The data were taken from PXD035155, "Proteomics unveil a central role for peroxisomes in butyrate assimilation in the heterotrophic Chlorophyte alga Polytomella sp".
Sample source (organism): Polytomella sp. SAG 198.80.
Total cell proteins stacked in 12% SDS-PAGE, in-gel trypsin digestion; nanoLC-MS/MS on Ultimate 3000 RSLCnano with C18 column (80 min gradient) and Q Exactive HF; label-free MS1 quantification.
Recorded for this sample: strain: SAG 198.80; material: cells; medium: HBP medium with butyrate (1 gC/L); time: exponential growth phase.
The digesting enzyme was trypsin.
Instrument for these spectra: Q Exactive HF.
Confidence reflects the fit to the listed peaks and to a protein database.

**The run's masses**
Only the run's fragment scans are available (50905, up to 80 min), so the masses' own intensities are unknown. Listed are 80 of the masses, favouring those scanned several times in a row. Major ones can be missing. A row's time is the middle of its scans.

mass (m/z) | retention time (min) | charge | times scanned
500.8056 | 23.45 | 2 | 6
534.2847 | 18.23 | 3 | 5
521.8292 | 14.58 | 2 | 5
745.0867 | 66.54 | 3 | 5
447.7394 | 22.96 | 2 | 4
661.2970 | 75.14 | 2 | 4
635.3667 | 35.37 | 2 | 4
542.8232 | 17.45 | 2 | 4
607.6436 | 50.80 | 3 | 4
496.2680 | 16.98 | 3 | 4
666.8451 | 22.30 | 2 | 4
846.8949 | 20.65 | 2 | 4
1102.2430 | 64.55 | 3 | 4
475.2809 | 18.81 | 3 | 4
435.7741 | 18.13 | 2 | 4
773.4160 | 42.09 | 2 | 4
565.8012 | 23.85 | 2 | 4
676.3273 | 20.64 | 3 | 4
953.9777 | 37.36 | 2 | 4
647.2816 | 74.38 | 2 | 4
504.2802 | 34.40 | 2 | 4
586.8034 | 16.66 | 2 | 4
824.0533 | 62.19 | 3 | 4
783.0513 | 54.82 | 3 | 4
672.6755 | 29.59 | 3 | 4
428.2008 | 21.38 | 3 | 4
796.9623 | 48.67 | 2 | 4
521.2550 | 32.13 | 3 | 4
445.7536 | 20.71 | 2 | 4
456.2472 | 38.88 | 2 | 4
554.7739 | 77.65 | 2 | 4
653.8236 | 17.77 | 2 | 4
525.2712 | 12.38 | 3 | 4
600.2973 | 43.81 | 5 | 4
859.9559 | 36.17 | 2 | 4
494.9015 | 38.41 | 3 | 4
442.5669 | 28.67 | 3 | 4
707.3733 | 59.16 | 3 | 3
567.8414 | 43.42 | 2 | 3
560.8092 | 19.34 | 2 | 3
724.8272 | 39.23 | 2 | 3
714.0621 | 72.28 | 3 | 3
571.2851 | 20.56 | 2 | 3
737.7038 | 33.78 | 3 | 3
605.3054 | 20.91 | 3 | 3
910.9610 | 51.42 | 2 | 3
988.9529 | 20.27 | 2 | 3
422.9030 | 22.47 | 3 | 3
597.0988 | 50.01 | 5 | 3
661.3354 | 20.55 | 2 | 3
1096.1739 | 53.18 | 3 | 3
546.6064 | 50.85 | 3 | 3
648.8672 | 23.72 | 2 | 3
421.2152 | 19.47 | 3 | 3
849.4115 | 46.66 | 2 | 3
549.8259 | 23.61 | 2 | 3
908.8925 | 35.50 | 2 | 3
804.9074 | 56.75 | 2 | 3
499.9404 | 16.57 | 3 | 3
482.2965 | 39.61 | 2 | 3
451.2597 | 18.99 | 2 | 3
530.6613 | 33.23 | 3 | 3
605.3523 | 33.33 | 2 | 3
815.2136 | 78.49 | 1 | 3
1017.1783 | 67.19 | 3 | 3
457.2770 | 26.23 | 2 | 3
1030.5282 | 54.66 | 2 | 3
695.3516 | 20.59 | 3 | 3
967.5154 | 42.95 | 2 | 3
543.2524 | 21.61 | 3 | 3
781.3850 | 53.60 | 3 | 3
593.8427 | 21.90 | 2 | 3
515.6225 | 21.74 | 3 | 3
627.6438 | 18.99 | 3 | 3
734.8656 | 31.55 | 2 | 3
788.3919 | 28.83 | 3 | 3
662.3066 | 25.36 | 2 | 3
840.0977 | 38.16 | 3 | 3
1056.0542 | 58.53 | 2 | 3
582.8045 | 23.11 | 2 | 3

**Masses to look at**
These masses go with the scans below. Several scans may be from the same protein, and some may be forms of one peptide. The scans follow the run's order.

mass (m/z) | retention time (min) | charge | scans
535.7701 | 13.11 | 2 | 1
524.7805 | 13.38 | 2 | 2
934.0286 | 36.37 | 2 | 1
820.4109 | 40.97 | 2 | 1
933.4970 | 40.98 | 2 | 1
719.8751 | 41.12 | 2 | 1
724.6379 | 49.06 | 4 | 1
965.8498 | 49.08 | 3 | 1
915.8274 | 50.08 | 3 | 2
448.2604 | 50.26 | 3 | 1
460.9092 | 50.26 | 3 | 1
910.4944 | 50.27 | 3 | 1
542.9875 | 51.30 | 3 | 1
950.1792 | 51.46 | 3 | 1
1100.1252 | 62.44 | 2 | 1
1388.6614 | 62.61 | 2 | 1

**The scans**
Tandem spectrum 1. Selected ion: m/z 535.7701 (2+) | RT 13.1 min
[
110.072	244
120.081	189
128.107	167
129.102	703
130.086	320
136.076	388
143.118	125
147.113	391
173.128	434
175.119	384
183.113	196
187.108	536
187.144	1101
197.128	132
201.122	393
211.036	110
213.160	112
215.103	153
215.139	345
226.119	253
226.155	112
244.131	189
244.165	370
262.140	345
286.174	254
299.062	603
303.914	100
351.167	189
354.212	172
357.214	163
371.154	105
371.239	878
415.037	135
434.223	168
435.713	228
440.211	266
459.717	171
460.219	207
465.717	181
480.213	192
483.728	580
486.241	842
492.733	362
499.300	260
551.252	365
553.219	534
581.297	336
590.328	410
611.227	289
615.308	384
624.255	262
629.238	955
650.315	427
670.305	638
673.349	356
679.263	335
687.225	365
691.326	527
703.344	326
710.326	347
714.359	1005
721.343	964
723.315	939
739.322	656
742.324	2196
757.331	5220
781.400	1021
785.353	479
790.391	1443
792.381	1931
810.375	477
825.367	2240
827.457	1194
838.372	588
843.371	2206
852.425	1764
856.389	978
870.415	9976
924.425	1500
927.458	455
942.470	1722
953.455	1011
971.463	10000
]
Likeliest peptide: unidentified

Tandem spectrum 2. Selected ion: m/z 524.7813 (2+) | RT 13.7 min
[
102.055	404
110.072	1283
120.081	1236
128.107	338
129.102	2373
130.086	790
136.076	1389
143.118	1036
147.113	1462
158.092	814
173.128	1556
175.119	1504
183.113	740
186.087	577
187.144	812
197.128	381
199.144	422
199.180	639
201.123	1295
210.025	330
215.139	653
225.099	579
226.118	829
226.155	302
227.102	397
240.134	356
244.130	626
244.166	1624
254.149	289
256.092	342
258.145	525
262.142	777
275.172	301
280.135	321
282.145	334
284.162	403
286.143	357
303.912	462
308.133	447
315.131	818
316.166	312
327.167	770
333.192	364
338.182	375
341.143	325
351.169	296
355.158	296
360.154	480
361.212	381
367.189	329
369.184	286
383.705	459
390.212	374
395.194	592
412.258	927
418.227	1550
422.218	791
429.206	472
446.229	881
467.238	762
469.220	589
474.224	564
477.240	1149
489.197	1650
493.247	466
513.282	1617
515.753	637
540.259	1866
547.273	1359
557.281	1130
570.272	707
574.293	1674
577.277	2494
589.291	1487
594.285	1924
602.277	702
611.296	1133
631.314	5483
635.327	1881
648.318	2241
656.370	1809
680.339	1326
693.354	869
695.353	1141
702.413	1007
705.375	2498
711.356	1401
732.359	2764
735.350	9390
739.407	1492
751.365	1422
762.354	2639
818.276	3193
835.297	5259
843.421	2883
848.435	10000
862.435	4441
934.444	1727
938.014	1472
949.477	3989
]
Likeliest peptide: VTLSTEGVDK [high]
From: Malate dehydrogenase (PPAR00522_LOCUS17819, A0A6U0Y689, Polytomella parva)
Fragment annotation: 147.113: y1, 262.142: y2, 361.212: y3, 418.227: y4, 547.273: y5, 648.318: y6, 735.350: y7, 848.435: y8, 949.477: y9, 201.123: b2, 129.102: y1-H2O, 130.086: y1-NH3, 244.130: y2-H2O, 183.113: b2-H2O, 173.128: a2, 102.055: imm. E
Another precursor seems to contribute: HSPFAAEESEGSVVK [z=3] - 225.099: b2, 469.220: b4, 540.259: b5, 611.296: b6, 705.375: y7

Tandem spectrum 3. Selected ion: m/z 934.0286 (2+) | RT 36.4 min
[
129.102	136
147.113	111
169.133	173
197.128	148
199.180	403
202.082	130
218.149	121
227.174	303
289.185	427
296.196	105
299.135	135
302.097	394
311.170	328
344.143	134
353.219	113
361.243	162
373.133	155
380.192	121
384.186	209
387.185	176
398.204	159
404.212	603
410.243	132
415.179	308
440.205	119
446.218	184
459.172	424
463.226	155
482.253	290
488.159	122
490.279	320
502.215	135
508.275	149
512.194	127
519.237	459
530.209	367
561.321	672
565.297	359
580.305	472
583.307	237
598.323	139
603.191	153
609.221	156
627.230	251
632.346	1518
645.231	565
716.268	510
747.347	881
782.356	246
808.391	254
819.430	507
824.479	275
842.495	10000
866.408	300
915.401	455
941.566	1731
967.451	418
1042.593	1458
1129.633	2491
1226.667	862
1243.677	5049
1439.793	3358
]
Likeliest peptide: IISNPVNSTVPIAAETLK [high]
From: Malate dehydrogenase (PPAR00522_LOCUS17819, A0A6U0Y689, Polytomella parva)
Fragment annotation: 147.113: y1, 361.243: y3, 490.279: y4, 561.321: y5, 632.346: y6, 842.495: y8, 941.566: y9, 1042.593: y10, 1129.633: y11, 1243.677: y12, 1439.793: y14, 227.174: b2, 129.102: y1-H2O, 824.479: y8-H2O, 1226.667: y12-NH3, 296.196: b3-H2O, 410.243: b4-H2O, 508.275: b5-NH3, 199.180: a2, 169.133: int. PV-CO, 197.128: int. PV, 202.082: int. SN, 299.135: int. SNP, 311.170: int. NPV, 353.219: int. PIAA, 398.204: int. SNPV, 583.307: int. PIAAET

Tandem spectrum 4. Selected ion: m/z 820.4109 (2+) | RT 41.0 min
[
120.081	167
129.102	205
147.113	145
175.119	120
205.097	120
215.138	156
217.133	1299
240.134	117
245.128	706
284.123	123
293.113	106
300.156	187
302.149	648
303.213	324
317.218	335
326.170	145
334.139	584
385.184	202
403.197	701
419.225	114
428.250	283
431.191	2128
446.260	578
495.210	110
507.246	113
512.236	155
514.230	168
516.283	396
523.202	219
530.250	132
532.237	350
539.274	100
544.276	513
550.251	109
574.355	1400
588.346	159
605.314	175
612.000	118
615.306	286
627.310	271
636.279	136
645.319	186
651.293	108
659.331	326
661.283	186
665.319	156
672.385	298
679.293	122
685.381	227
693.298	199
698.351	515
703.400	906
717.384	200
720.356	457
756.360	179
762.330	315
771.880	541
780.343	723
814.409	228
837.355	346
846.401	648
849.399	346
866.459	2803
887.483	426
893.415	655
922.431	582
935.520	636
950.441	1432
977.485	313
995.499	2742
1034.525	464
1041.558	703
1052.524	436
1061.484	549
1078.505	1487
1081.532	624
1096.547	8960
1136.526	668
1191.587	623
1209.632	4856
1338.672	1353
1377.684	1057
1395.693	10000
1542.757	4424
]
Likeliest peptide: PFGEITEYEKEGLK [high]
From: Malate dehydrogenase (PPAR00522_LOCUS17819, A0A6U0Y689, Polytomella parva)
Fragment annotation: 147.113: y1, 317.218: y3, 446.260: y4, 574.355: y5, 703.400: y6, 866.459: y7, 995.499: y8, 1096.547: y9, 1209.632: y10, 605.314: y10 2+, 1338.672: y11, 1395.693: y12, 698.351: y12 2+, 1542.757: y13, 771.880: y13 2+, 245.128: b2, 302.149: b3, 431.191: b4, 544.276: b5, 645.319: b6, 129.102: y1-H2O, 428.250: y4-H2O, 685.381: y6-H2O, 977.485: y8-H2O, 1377.684: y12-H2O, 627.310: b6-H2O, 756.360: b7-H2O, 217.133: a2, 403.197: a4, 516.283: a5, 205.097: int. FG, 215.138: int. IT, 293.113: int. EY, 300.156: int. GEI, 334.139: int. FGE, 507.246: int. ITEY, 523.202: int. TEYE, 550.251: int. EYEK, 120.081: imm. F

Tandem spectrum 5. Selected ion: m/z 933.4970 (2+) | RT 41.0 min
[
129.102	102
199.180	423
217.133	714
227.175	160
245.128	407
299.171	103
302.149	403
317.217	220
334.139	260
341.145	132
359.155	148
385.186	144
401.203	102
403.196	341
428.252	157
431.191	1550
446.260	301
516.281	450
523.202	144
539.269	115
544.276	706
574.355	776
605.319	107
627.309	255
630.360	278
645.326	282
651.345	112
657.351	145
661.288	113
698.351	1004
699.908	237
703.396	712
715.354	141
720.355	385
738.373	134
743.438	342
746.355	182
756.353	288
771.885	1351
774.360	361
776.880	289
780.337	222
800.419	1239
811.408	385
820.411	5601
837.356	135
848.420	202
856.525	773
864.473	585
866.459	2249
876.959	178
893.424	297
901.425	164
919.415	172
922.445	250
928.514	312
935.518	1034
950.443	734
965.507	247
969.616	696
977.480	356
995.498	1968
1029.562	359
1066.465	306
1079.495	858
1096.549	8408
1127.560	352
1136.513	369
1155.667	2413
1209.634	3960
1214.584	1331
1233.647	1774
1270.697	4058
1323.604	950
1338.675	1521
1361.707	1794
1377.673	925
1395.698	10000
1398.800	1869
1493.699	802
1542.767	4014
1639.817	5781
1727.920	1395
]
Compared with scan 4, this peptide measures about 226.17 Da heavier. The peaks in common include that scan's y9, y10, y10 2+, y11, y12, y12 2+, y13 and y13 2+.
Likeliest peptide: IIPFGEITEYEKEGLK [high]
From: Malate dehydrogenase (PPAR00522_LOCUS17819, A0A6U0Y689, Polytomella parva)
Fragment annotation: 317.217: y3, 446.260: y4, 574.355: y5, 703.396: y6, 866.459: y7, 995.498: y8, 1096.549: y9, 1209.634: y10, 605.319: y10 2+, 1338.675: y11, 1395.698: y12, 698.351: y12 2+, 1542.767: y13, 771.885: y13 2+, 1639.817: y14, 820.411: y14 2+, 876.959: y15 2+, 227.175: b2, 129.102: y1-H2O, 428.252: y4-H2O, 811.408: y14-H2O 2+, 199.180: a2, 217.133: int. PF-CO, 245.128: int. PF, 302.149: int. PFG, 334.139: int. FGE, 401.203: int. GEIT, 431.191: int. PFGE, 523.202: int. TEYE, 544.276: int. PFGEI, 645.326: int. PFGEIT
Another precursor seems to contribute: AVQQSTGTVAMGPVIQGFTKPVNDLSR [z=3] - 299.171: b3, 800.419: y7, 928.514: y8, 1029.562: y9, 1233.647: y11, 1361.707: y12

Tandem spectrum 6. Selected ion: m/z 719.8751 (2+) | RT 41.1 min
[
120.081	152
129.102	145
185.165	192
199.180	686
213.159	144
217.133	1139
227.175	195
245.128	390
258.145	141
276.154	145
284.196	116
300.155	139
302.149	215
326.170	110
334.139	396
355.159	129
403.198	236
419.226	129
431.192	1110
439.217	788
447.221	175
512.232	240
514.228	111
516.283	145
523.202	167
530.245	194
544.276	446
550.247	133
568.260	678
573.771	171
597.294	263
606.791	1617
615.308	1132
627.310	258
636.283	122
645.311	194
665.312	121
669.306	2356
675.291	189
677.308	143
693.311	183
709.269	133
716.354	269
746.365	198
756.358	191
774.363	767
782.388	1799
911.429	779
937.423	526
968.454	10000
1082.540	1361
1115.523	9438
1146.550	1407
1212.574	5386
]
Relative to scan 5, the neutral mass is about 427.24 Da lighter. The peaks in common include that scan's b2. Moved by the same mass: scan 5's y6 to 276.154 (y2 here), y7 to 439.217 (y3 here), y8 to 568.260 (y4 here), y9 to 669.306 (y5 here), y10 to 782.388 (y6 here).
Likeliest peptide: IIPFGEITEYEK [high]
From: Malate dehydrogenase (PPAR00522_LOCUS17819, A0A6U0Y689, Polytomella parva)
Fragment annotation: 276.154: y2, 439.217: y3, 568.260: y4, 669.306: y5, 782.388: y6, 911.429: y7, 968.454: y8, 1115.523: y9, 1212.574: y10, 606.791: y10 2+, 227.175: b2, 129.102: y1-H2O, 258.145: y2-H2O, 550.247: y4-H2O, 199.180: a2, 217.133: int. PF-CO, 245.128: int. PF, 300.155: int. GEI, 302.149: int. PFG, 334.139: int. FGE, 431.192: int. PFGE, 447.221: int. FGEI, 523.202: int. TEYE, 544.276: int. PFGEI, 120.081: imm. F

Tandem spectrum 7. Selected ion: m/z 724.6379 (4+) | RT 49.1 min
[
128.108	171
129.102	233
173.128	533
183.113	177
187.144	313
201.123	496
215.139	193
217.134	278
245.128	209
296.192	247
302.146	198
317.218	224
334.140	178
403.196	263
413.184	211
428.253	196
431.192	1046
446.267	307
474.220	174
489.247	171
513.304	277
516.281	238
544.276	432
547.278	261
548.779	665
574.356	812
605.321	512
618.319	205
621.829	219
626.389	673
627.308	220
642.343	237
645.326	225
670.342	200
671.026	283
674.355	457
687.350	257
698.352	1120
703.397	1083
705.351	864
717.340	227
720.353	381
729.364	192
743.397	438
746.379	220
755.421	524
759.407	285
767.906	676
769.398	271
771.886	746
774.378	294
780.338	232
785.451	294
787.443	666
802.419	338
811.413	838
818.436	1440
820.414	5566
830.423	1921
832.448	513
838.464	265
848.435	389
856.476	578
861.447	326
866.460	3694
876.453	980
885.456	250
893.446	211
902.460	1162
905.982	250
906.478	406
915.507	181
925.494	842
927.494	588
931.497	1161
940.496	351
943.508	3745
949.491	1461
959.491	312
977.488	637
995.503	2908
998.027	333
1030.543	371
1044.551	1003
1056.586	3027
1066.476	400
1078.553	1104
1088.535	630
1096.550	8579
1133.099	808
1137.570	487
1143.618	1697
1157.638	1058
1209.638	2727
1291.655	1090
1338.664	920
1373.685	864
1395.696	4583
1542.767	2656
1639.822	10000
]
Against scan 5, this peptide measures about 1029.54 Da heavier. The peaks in common include that scan's y10, y10 2+, y12, y12 2+, y13, y13 2+, y14 and y14 2+.
Likeliest peptide: VTLSTEGVDKIIPFGEITEYEKEGLK [high]
From: Malate dehydrogenase (PPAR00522_LOCUS17819, A0A6U0Y689, Polytomella parva)
Fragment annotation: 317.218: y3, 574.356: y5, 703.397: y6, 866.460: y7, 995.503: y8, 1096.550: y9, 548.779: y9 2+, 1209.638: y10, 605.321: y10 2+, 1395.696: y12, 698.352: y12 2+, 1542.767: y13, 771.886: y13 2+, 1639.822: y14, 820.414: y14 2+, 547.278: y14 3+, 1133.099: y20 2+, 1291.655: y23 2+, 861.447: y23 3+, 201.123: b2, 1030.543: b10, 1143.618: b11, 129.102: y1-H2O, 428.253: y4-H2O, 977.488: y8-H2O, 489.247: y8-H2O 2+, 811.413: y14-H2O 2+, 183.113: b2-H2O, 670.342: b7-H2O, 173.128: a2, 187.144: int. TL-CO, 215.139: int. TL, 217.134: int. PF-CO, 245.128: int. PF, 334.140: int. FGE, 431.192: int. PFGE, 544.276: int. PFGEI, 645.326: int. PFGEIT

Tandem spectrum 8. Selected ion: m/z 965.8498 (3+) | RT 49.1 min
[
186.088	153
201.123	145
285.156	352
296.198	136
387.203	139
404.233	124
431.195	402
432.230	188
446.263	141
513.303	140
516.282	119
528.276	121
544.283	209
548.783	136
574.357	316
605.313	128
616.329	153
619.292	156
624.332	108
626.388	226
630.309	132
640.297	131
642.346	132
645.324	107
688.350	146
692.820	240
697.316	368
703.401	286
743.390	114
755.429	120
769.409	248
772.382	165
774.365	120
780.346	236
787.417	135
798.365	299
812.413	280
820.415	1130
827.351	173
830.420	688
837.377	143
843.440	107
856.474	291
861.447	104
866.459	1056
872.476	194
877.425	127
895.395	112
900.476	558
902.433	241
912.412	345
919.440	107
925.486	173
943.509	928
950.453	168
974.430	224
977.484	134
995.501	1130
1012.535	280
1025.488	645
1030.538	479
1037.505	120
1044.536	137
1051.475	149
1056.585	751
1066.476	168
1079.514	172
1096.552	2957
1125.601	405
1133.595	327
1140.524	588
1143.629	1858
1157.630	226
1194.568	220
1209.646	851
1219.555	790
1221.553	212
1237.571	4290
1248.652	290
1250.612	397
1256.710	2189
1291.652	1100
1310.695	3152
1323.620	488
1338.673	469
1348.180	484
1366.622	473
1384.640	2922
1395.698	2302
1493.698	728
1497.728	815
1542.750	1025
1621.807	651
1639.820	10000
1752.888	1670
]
The same neutral mass as scan 7, in a different charge state and at about the same time. Shared peaks include that scan's y10, y10 2+, y12, y13, y14, y14 2+, y23 2+ and y23 3+.
Likeliest peptide: VTLSTEGVDKIIPFGEITEYEKEGLK [high]
From: Malate dehydrogenase (PPAR00522_LOCUS17819, A0A6U0Y689, Polytomella parva)
Fragment annotation: 446.263: y4, 574.357: y5, 703.401: y6, 866.459: y7, 995.501: y8, 1096.552: y9, 548.783: y9 2+, 1209.646: y10, 605.313: y10 2+, 1338.673: y11, 1395.698: y12, 1542.750: y13, 1639.820: y14, 820.415: y14 2+, 1752.888: y15, 1291.652: y23 2+, 861.447: y23 3+, 201.123: b2, 688.350: b7, 787.417: b8, 902.433: b9, 1030.538: b10, 1143.629: b11, 1256.710: b12, 900.476: b17 2+, 977.484: y8-H2O, 1079.514: y9-NH3, 1621.807: y14-H2O, 296.198: b3-H2O, 769.409: b8-H2O, 1012.535: b10-H2O, 1125.601: b11-H2O, 431.195: int. PFGE, 645.324: int. PFGEIT

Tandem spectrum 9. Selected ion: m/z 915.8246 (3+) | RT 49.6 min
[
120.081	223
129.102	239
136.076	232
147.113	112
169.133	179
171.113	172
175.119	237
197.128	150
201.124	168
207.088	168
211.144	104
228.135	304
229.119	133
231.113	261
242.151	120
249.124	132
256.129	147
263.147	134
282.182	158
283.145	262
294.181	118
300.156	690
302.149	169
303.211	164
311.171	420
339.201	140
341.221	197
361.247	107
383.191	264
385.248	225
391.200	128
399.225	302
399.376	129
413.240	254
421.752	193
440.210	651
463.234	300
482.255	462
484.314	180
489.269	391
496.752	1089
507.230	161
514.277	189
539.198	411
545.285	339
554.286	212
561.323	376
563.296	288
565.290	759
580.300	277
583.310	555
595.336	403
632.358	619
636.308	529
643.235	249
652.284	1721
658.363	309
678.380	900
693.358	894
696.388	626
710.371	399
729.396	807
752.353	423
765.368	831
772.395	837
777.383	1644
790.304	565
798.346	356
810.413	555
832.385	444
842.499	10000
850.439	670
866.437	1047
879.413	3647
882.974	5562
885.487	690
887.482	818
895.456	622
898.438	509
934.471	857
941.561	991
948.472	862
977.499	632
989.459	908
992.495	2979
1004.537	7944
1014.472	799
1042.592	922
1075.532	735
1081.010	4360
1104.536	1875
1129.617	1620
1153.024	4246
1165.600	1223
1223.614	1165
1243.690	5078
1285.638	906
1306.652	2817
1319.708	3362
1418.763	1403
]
Compared with scan 3, the neutral mass is about 878.41 Da heavier. Recurring here: that scan's y1, y3, y5, y6, y8, y9 and y12.
Likeliest peptide: HC(cam)P(ox)GAILNIISNPVNSTVPIAAETLK [medium]
From: Malate dehydrogenase (PPAR00522_LOCUS17819, A0A6U0Y689, Polytomella parva), if the peptide is right
Fragment annotation: 147.113: y1, 361.247: y3, 561.323: y5, 632.358: y6, 842.499: y8, 421.752: y8 2+, 941.561: y9, 1243.690: y12, 539.198: b5, 652.284: b6, 765.368: b7, 383.191: b7 2+, 879.413: b8, 440.210: b8 2+, 992.495: b9, 496.752: b9 2+, 1306.652: b12, 129.102: y1-H2O, 413.240: y8-NH3 2+, 693.358: b13-H2O 2+, 242.151: int. GAI, 282.182: int. PIA, 311.171: int. NPV, 583.310: int. PIAAET

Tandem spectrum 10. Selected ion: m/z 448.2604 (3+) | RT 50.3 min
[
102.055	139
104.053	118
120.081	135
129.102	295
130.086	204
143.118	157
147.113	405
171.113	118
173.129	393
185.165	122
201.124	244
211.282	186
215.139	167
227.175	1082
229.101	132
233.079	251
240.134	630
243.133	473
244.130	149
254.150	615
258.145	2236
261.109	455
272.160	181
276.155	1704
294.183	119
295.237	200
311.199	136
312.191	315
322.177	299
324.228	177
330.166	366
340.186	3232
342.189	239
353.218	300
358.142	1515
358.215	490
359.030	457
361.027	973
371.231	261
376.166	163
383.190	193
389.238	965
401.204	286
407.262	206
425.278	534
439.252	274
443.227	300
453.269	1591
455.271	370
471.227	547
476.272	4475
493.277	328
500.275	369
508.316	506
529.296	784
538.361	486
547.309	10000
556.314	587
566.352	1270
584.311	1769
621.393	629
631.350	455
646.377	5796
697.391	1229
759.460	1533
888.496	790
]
Likeliest peptide: LLMPELVASIEK [high]
From: Malate dehydrogenase (PPAR00522_LOCUS17819, A0A6U0Y689, Polytomella parva)
Fragment annotation: 147.113: y1, 276.155: y2, 389.238: y3, 476.272: y4, 547.309: y5, 646.377: y6, 759.460: y7, 888.496: y8, 493.277: y9 2+, 227.175: b2, 358.215: b3, 455.271: b4, 584.311: b5, 697.391: b6, 129.102: y1-H2O, 130.086: y1-NH3, 258.145: y2-H2O, 371.231: y3-H2O, 529.296: y5-H2O, 556.314: a5, 143.118: int. VA-CO, 171.113: int. VA, 173.129: int. SI-CO, 201.124: int. SI, 215.139: int. EL-CO, 229.101: int. MP, 243.133: int. EL, 254.150: int. ASI-H2O, 272.160: int. ASI, 322.177: int. PEL-H2O, 330.166: int. SIE, 340.186: int. PEL, 358.142: int. MPE, 401.204: int. ASIE, 439.252: int. PELV, 471.227: int. LMPE, 102.055: imm. E, 104.053: imm. M

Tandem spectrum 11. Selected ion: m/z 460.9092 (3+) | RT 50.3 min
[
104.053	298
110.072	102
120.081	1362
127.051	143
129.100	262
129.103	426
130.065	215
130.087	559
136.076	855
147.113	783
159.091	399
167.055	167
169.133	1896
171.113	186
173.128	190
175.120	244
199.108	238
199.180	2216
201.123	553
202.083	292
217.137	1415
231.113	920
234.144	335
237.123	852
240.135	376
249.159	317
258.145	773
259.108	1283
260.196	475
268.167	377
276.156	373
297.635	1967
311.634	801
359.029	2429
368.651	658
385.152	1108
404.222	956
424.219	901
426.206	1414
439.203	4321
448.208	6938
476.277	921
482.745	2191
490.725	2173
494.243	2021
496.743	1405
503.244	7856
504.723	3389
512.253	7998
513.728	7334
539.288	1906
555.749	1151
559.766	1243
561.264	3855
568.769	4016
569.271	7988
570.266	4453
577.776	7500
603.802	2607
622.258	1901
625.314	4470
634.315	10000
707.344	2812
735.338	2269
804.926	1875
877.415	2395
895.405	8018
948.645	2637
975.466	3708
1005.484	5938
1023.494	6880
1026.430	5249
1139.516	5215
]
Relative to scan 10, this peptide measures about 37.95 Da heavier. Recurring here: scan 10's y1, y2 and y4. Shifted by that mass, divided by the ion's charge: scan 10's b5 to 622.258, b6 to 735.338, y9 2+ to 512.253.
Likeliest peptide: LLMPELVASIEK with a calcium ion in place of two protons (+37.947 Da) (unlocalised) [fairly high]
From: Malate dehydrogenase (PPAR00522_LOCUS17819, A0A6U0Y689, Polytomella parva)
Fragment annotation: 147.113: y1, 276.156: y2, 476.277: y4, 1023.494: y9, 512.253: y9 2+, 577.776: y10 2+, 634.315: y11 2+, 622.258: b5, 735.338: b6, 129.103: y1-H2O, 130.087: y1-NH3, 258.145: y2-H2O, 1005.484: y9-H2O, 503.244: y9-H2O 2+, 568.769: y10-H2O 2+, 569.271: y10-NH3 2+, 625.314: y11-H2O 2+, 199.180: a2, 707.344: a6, 171.113: int. VA, 173.128: int. SI-CO, 201.123: int. SI, 104.053: imm. M

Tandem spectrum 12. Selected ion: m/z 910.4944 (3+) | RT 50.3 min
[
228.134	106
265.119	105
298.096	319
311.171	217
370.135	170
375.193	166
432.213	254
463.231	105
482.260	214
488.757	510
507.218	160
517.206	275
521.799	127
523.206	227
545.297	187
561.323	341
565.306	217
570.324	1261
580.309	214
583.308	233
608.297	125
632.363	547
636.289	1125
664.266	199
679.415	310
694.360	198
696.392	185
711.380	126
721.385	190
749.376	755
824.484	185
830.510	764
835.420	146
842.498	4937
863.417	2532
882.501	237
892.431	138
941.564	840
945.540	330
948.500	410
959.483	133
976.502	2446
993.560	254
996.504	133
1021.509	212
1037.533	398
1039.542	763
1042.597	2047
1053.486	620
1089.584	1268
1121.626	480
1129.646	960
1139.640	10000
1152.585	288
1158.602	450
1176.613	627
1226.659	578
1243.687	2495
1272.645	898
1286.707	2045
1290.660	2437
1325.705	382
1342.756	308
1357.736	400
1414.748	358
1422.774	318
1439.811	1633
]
Against scan 3, the neutral mass is about 862.42 Da heavier. Shared peaks include scan 3's y5, y8, y9, y11, y12 and y14. Shifted by that mass: that scan's b2 to 1089.584 (b10 here).
Likeliest peptide: HC(cam)PGAILNIISNPVNSTVPIAAETLK [high]
From: Malate dehydrogenase (PPAR00522_LOCUS17819, A0A6U0Y689, Polytomella parva)
Fragment annotation: 561.323: y5, 632.363: y6, 842.498: y8, 941.564: y9, 1129.646: y11, 1243.687: y12, 1342.756: y13, 1439.811: y14, 298.096: b2, 523.206: b5, 636.289: b6, 749.376: b7, 375.193: b7 2+, 863.417: b8, 432.213: b8 2+, 976.502: b9, 488.757: b9 2+, 1089.584: b10, 545.297: b10 2+, 1176.613: b11, 1290.660: b12, 694.360: b13 2+, 824.484: y8-H2O, 1226.659: y12-NH3, 1422.774: y14-NH3, 959.483: b9-NH3, 1158.602: b11-H2O, 1272.645: b12-H2O, 835.420: b16-H2O 2+, 608.297: a6, 721.385: a7, 228.134: int. LN, 311.171: int. NPV, 482.260: int. PIAAE, 583.308: int. PIAAET

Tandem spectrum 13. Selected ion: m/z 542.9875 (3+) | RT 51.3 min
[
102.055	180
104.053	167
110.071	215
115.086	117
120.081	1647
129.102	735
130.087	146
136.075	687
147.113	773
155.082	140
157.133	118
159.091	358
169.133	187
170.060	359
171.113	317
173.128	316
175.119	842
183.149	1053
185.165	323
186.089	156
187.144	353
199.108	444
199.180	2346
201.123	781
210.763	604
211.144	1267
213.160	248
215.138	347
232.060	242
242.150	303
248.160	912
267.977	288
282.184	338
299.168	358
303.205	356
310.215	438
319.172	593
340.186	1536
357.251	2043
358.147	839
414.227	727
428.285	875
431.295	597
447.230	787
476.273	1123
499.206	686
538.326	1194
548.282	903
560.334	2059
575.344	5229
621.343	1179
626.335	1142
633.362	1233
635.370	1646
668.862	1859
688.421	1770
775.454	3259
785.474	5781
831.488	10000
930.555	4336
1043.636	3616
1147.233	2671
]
Against scan 10, the neutral mass is about 284.18 Da heavier. The peaks in common include scan 10's y1. Moved by the same mass, divided by the ion's charge: scan 10's y2 to 560.334 (y5 here), y5 to 831.488 (y8 here), y6 to 930.555 (y9 here), y7 to 1043.636 (y10 here), y9 2+ to 635.370 (y12 2+ here).
Likeliest peptide: LLMPELVASIEKGVK [high]
From: Malate dehydrogenase (PPAR00522_LOCUS17819, A0A6U0Y689, Polytomella parva)
Fragment annotation: 147.113: y1, 303.205: y3, 431.295: y4, 560.334: y5, 831.488: y8, 930.555: y9, 1043.636: y10, 635.370: y12 2+, 129.102: y1-H2O, 130.087: y1-NH3, 199.180: a2, 340.186: int. PEL, 102.055: imm. E, 104.053: imm. M

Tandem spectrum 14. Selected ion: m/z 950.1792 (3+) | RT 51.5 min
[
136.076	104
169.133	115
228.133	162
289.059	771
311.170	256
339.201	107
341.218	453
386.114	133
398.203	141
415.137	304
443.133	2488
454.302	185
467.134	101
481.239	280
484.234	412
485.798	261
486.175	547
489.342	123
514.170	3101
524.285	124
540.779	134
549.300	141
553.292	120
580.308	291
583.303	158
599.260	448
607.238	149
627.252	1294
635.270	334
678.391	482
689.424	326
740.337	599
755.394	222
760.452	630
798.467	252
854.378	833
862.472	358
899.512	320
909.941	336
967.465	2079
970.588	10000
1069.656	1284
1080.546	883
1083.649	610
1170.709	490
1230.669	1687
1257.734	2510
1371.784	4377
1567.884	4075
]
Likeliest peptide: HC(triox)PGAILNIISNPVNSTVPIAAETLKK [fairly high]
From: Malate dehydrogenase (PPAR00522_LOCUS17819, A0A6U0Y689, Polytomella parva)
Fragment annotation: 489.342: y4, 689.424: y6, 760.452: y7, 970.588: y9, 485.798: y9 2+, 1069.656: y10, 1170.709: y11, 1257.734: y12, 1371.784: y13, 1567.884: y15, 289.059: b2, 386.114: b3, 443.133: b4, 514.170: b5, 627.252: b6, 740.337: b7, 854.378: b8, 967.465: b9, 484.234: b9 2+, 1080.546: b10, 540.779: b10 2+, 415.137: a4, 486.175: a5, 599.260: a6, 228.133: int. LN, 311.170: int. NPV, 339.201: int. PGAI, 341.218: int. ILN, 398.203: int. SNPV, 454.302: int. ILNI, 583.303: int. PIAAET

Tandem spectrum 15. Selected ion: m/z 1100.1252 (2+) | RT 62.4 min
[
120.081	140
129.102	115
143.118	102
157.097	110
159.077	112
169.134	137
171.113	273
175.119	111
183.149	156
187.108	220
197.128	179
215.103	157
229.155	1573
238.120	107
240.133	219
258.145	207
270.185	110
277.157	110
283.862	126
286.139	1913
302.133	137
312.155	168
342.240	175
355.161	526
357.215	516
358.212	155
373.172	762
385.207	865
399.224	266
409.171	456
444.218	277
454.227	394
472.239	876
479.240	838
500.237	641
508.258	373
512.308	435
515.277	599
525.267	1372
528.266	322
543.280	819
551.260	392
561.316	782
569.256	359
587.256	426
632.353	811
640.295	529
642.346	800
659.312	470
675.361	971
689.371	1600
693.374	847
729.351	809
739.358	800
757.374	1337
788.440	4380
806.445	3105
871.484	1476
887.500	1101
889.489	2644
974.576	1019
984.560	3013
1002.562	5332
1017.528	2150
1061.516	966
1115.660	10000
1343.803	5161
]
Likeliest peptide: GLDVSAVDVPVIGGHAGVTILPL [fairly high]
From: Malate dehydrogenase (PPAR00522_LOCUS17819, A0A6U0Y689, Polytomella parva)
Fragment annotation: 229.155: y2, 342.240: y3, 1343.803: y14, 171.113: b2, 286.139: b3, 385.207: b4, 472.239: b5, 543.280: b6, 642.346: b7, 757.374: b8, 454.227: b5-H2O, 525.267: b6-H2O, 739.358: b8-H2O, 143.118: a2, 258.145: a3, 357.215: a4, 302.133: int. DVS, 312.155: int. DVP, 373.172: int. DVSA, 561.316: int. PVIGGH

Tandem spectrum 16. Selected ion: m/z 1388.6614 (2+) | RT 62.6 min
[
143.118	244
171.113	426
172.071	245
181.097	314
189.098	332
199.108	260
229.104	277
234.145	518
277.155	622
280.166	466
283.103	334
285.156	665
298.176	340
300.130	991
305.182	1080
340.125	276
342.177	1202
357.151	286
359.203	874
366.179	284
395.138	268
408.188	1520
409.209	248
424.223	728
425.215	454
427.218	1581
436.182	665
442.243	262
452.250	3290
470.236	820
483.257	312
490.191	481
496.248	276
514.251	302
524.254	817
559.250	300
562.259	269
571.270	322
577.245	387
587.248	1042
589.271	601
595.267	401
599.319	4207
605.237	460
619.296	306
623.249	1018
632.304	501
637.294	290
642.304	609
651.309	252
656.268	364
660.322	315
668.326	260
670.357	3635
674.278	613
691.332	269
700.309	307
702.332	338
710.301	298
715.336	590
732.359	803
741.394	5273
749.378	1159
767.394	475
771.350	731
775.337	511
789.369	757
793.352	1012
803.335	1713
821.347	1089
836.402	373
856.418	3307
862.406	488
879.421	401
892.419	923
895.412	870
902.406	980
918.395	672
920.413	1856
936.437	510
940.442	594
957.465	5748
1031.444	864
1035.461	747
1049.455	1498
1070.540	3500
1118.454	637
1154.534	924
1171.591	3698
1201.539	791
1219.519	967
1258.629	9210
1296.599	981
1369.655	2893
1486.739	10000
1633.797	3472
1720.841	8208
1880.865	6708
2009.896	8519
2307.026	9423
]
Likeliest peptide: GLNGQPTVEC(cam)SFVESTLTDAAFFASK [high]
From: Malate dehydrogenase (PPAR00522_LOCUS17819, A0A6U0Y689, Polytomella parva)
Fragment annotation: 234.145: y2, 305.182: y3, 452.250: y4, 599.319: y5, 670.357: y6, 741.394: y7, 856.418: y8, 957.465: y9, 1070.540: y10, 1171.591: y11, 1258.629: y12, 1486.739: y14, 1633.797: y15, 1720.841: y16, 1880.865: y17, 2009.896: y18, 171.113: b2, 285.156: b3, 342.177: b4, 470.236: b5, 940.442: y9-NH3, 1369.655: y13-H2O, 651.309: b7-NH3, 879.421: b9-NH3, 143.118: a2, 442.243: a5, 172.071: int. NG, 181.097: int. PT-H2O, 199.108: int. PT, 280.166: int. PTV-H2O, 298.176: int. PTV, 300.130: int. NGQ, 366.179: int. AFF, 395.138: int. C(cam)SF, 427.218: int. PTVE, 587.248: int. PTVEC(cam), 674.278: int. PTVEC(cam)S

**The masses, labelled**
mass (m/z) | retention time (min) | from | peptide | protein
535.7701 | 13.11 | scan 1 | not assigned | -
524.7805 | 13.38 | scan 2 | VTLSTEGVDK | Malate dehydrogenase (A0A6U0Y689)
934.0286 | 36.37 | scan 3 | IISNPVNSTVPIAAETLK | Malate dehydrogenase (A0A6U0Y689)
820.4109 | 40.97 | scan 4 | PFGEITEYEKEGLK | Malate dehydrogenase (A0A6U0Y689)
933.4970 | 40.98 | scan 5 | IIPFGEITEYEKEGLK | Malate dehydrogenase (A0A6U0Y689)
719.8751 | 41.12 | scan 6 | IIPFGEITEYEK | Malate dehydrogenase (A0A6U0Y689)
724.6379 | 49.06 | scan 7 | VTLSTEGVDKIIPFGEITEYEKEGLK | Malate dehydrogenase (A0A6U0Y689)
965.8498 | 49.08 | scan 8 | VTLSTEGVDKIIPFGEITEYEKEGLK | Malate dehydrogenase (A0A6U0Y689)
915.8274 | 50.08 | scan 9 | HC(cam)P(ox)GAILNIISNPVNSTVPIAAETLK (uncertain) | Malate dehydrogenase (A0A6U0Y689), if the peptide is right
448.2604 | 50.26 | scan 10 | LLMPELVASIEK | Malate dehydrogenase (A0A6U0Y689)
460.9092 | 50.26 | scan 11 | LLMPELVASIEK, carrying a calcium ion in place of two protons (+37.947 Da) at an undetermined site | Malate dehydrogenase (A0A6U0Y689)
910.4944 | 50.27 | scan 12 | HC(cam)PGAILNIISNPVNSTVPIAAETLK | Malate dehydrogenase (A0A6U0Y689)
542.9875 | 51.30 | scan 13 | LLMPELVASIEKGVK | Malate dehydrogenase (A0A6U0Y689)
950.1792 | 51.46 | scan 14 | HC(triox)PGAILNIISNPVNSTVPIAAETLKK | Malate dehydrogenase (A0A6U0Y689)
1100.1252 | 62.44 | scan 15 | GLDVSAVDVPVIGGHAGVTILPL | Malate dehydrogenase (A0A6U0Y689)
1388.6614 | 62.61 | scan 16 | GLNGQPTVEC(cam)SFVESTLTDAAFFASK | Malate dehydrogenase (A0A6U0Y689)

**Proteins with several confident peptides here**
- Scans 2, 3, 4, 5, 6, 7, 8, 10, 11, 12, 13, 14, 15 and 16: 12 peptides of Malate dehydrogenase (PPAR00522_LOCUS17819, A0A6U0Y689, Polytomella parva). These scans cover residues 130-156, 185-207 and 264-330 of its 335 residues. Scan 9 may belong here too.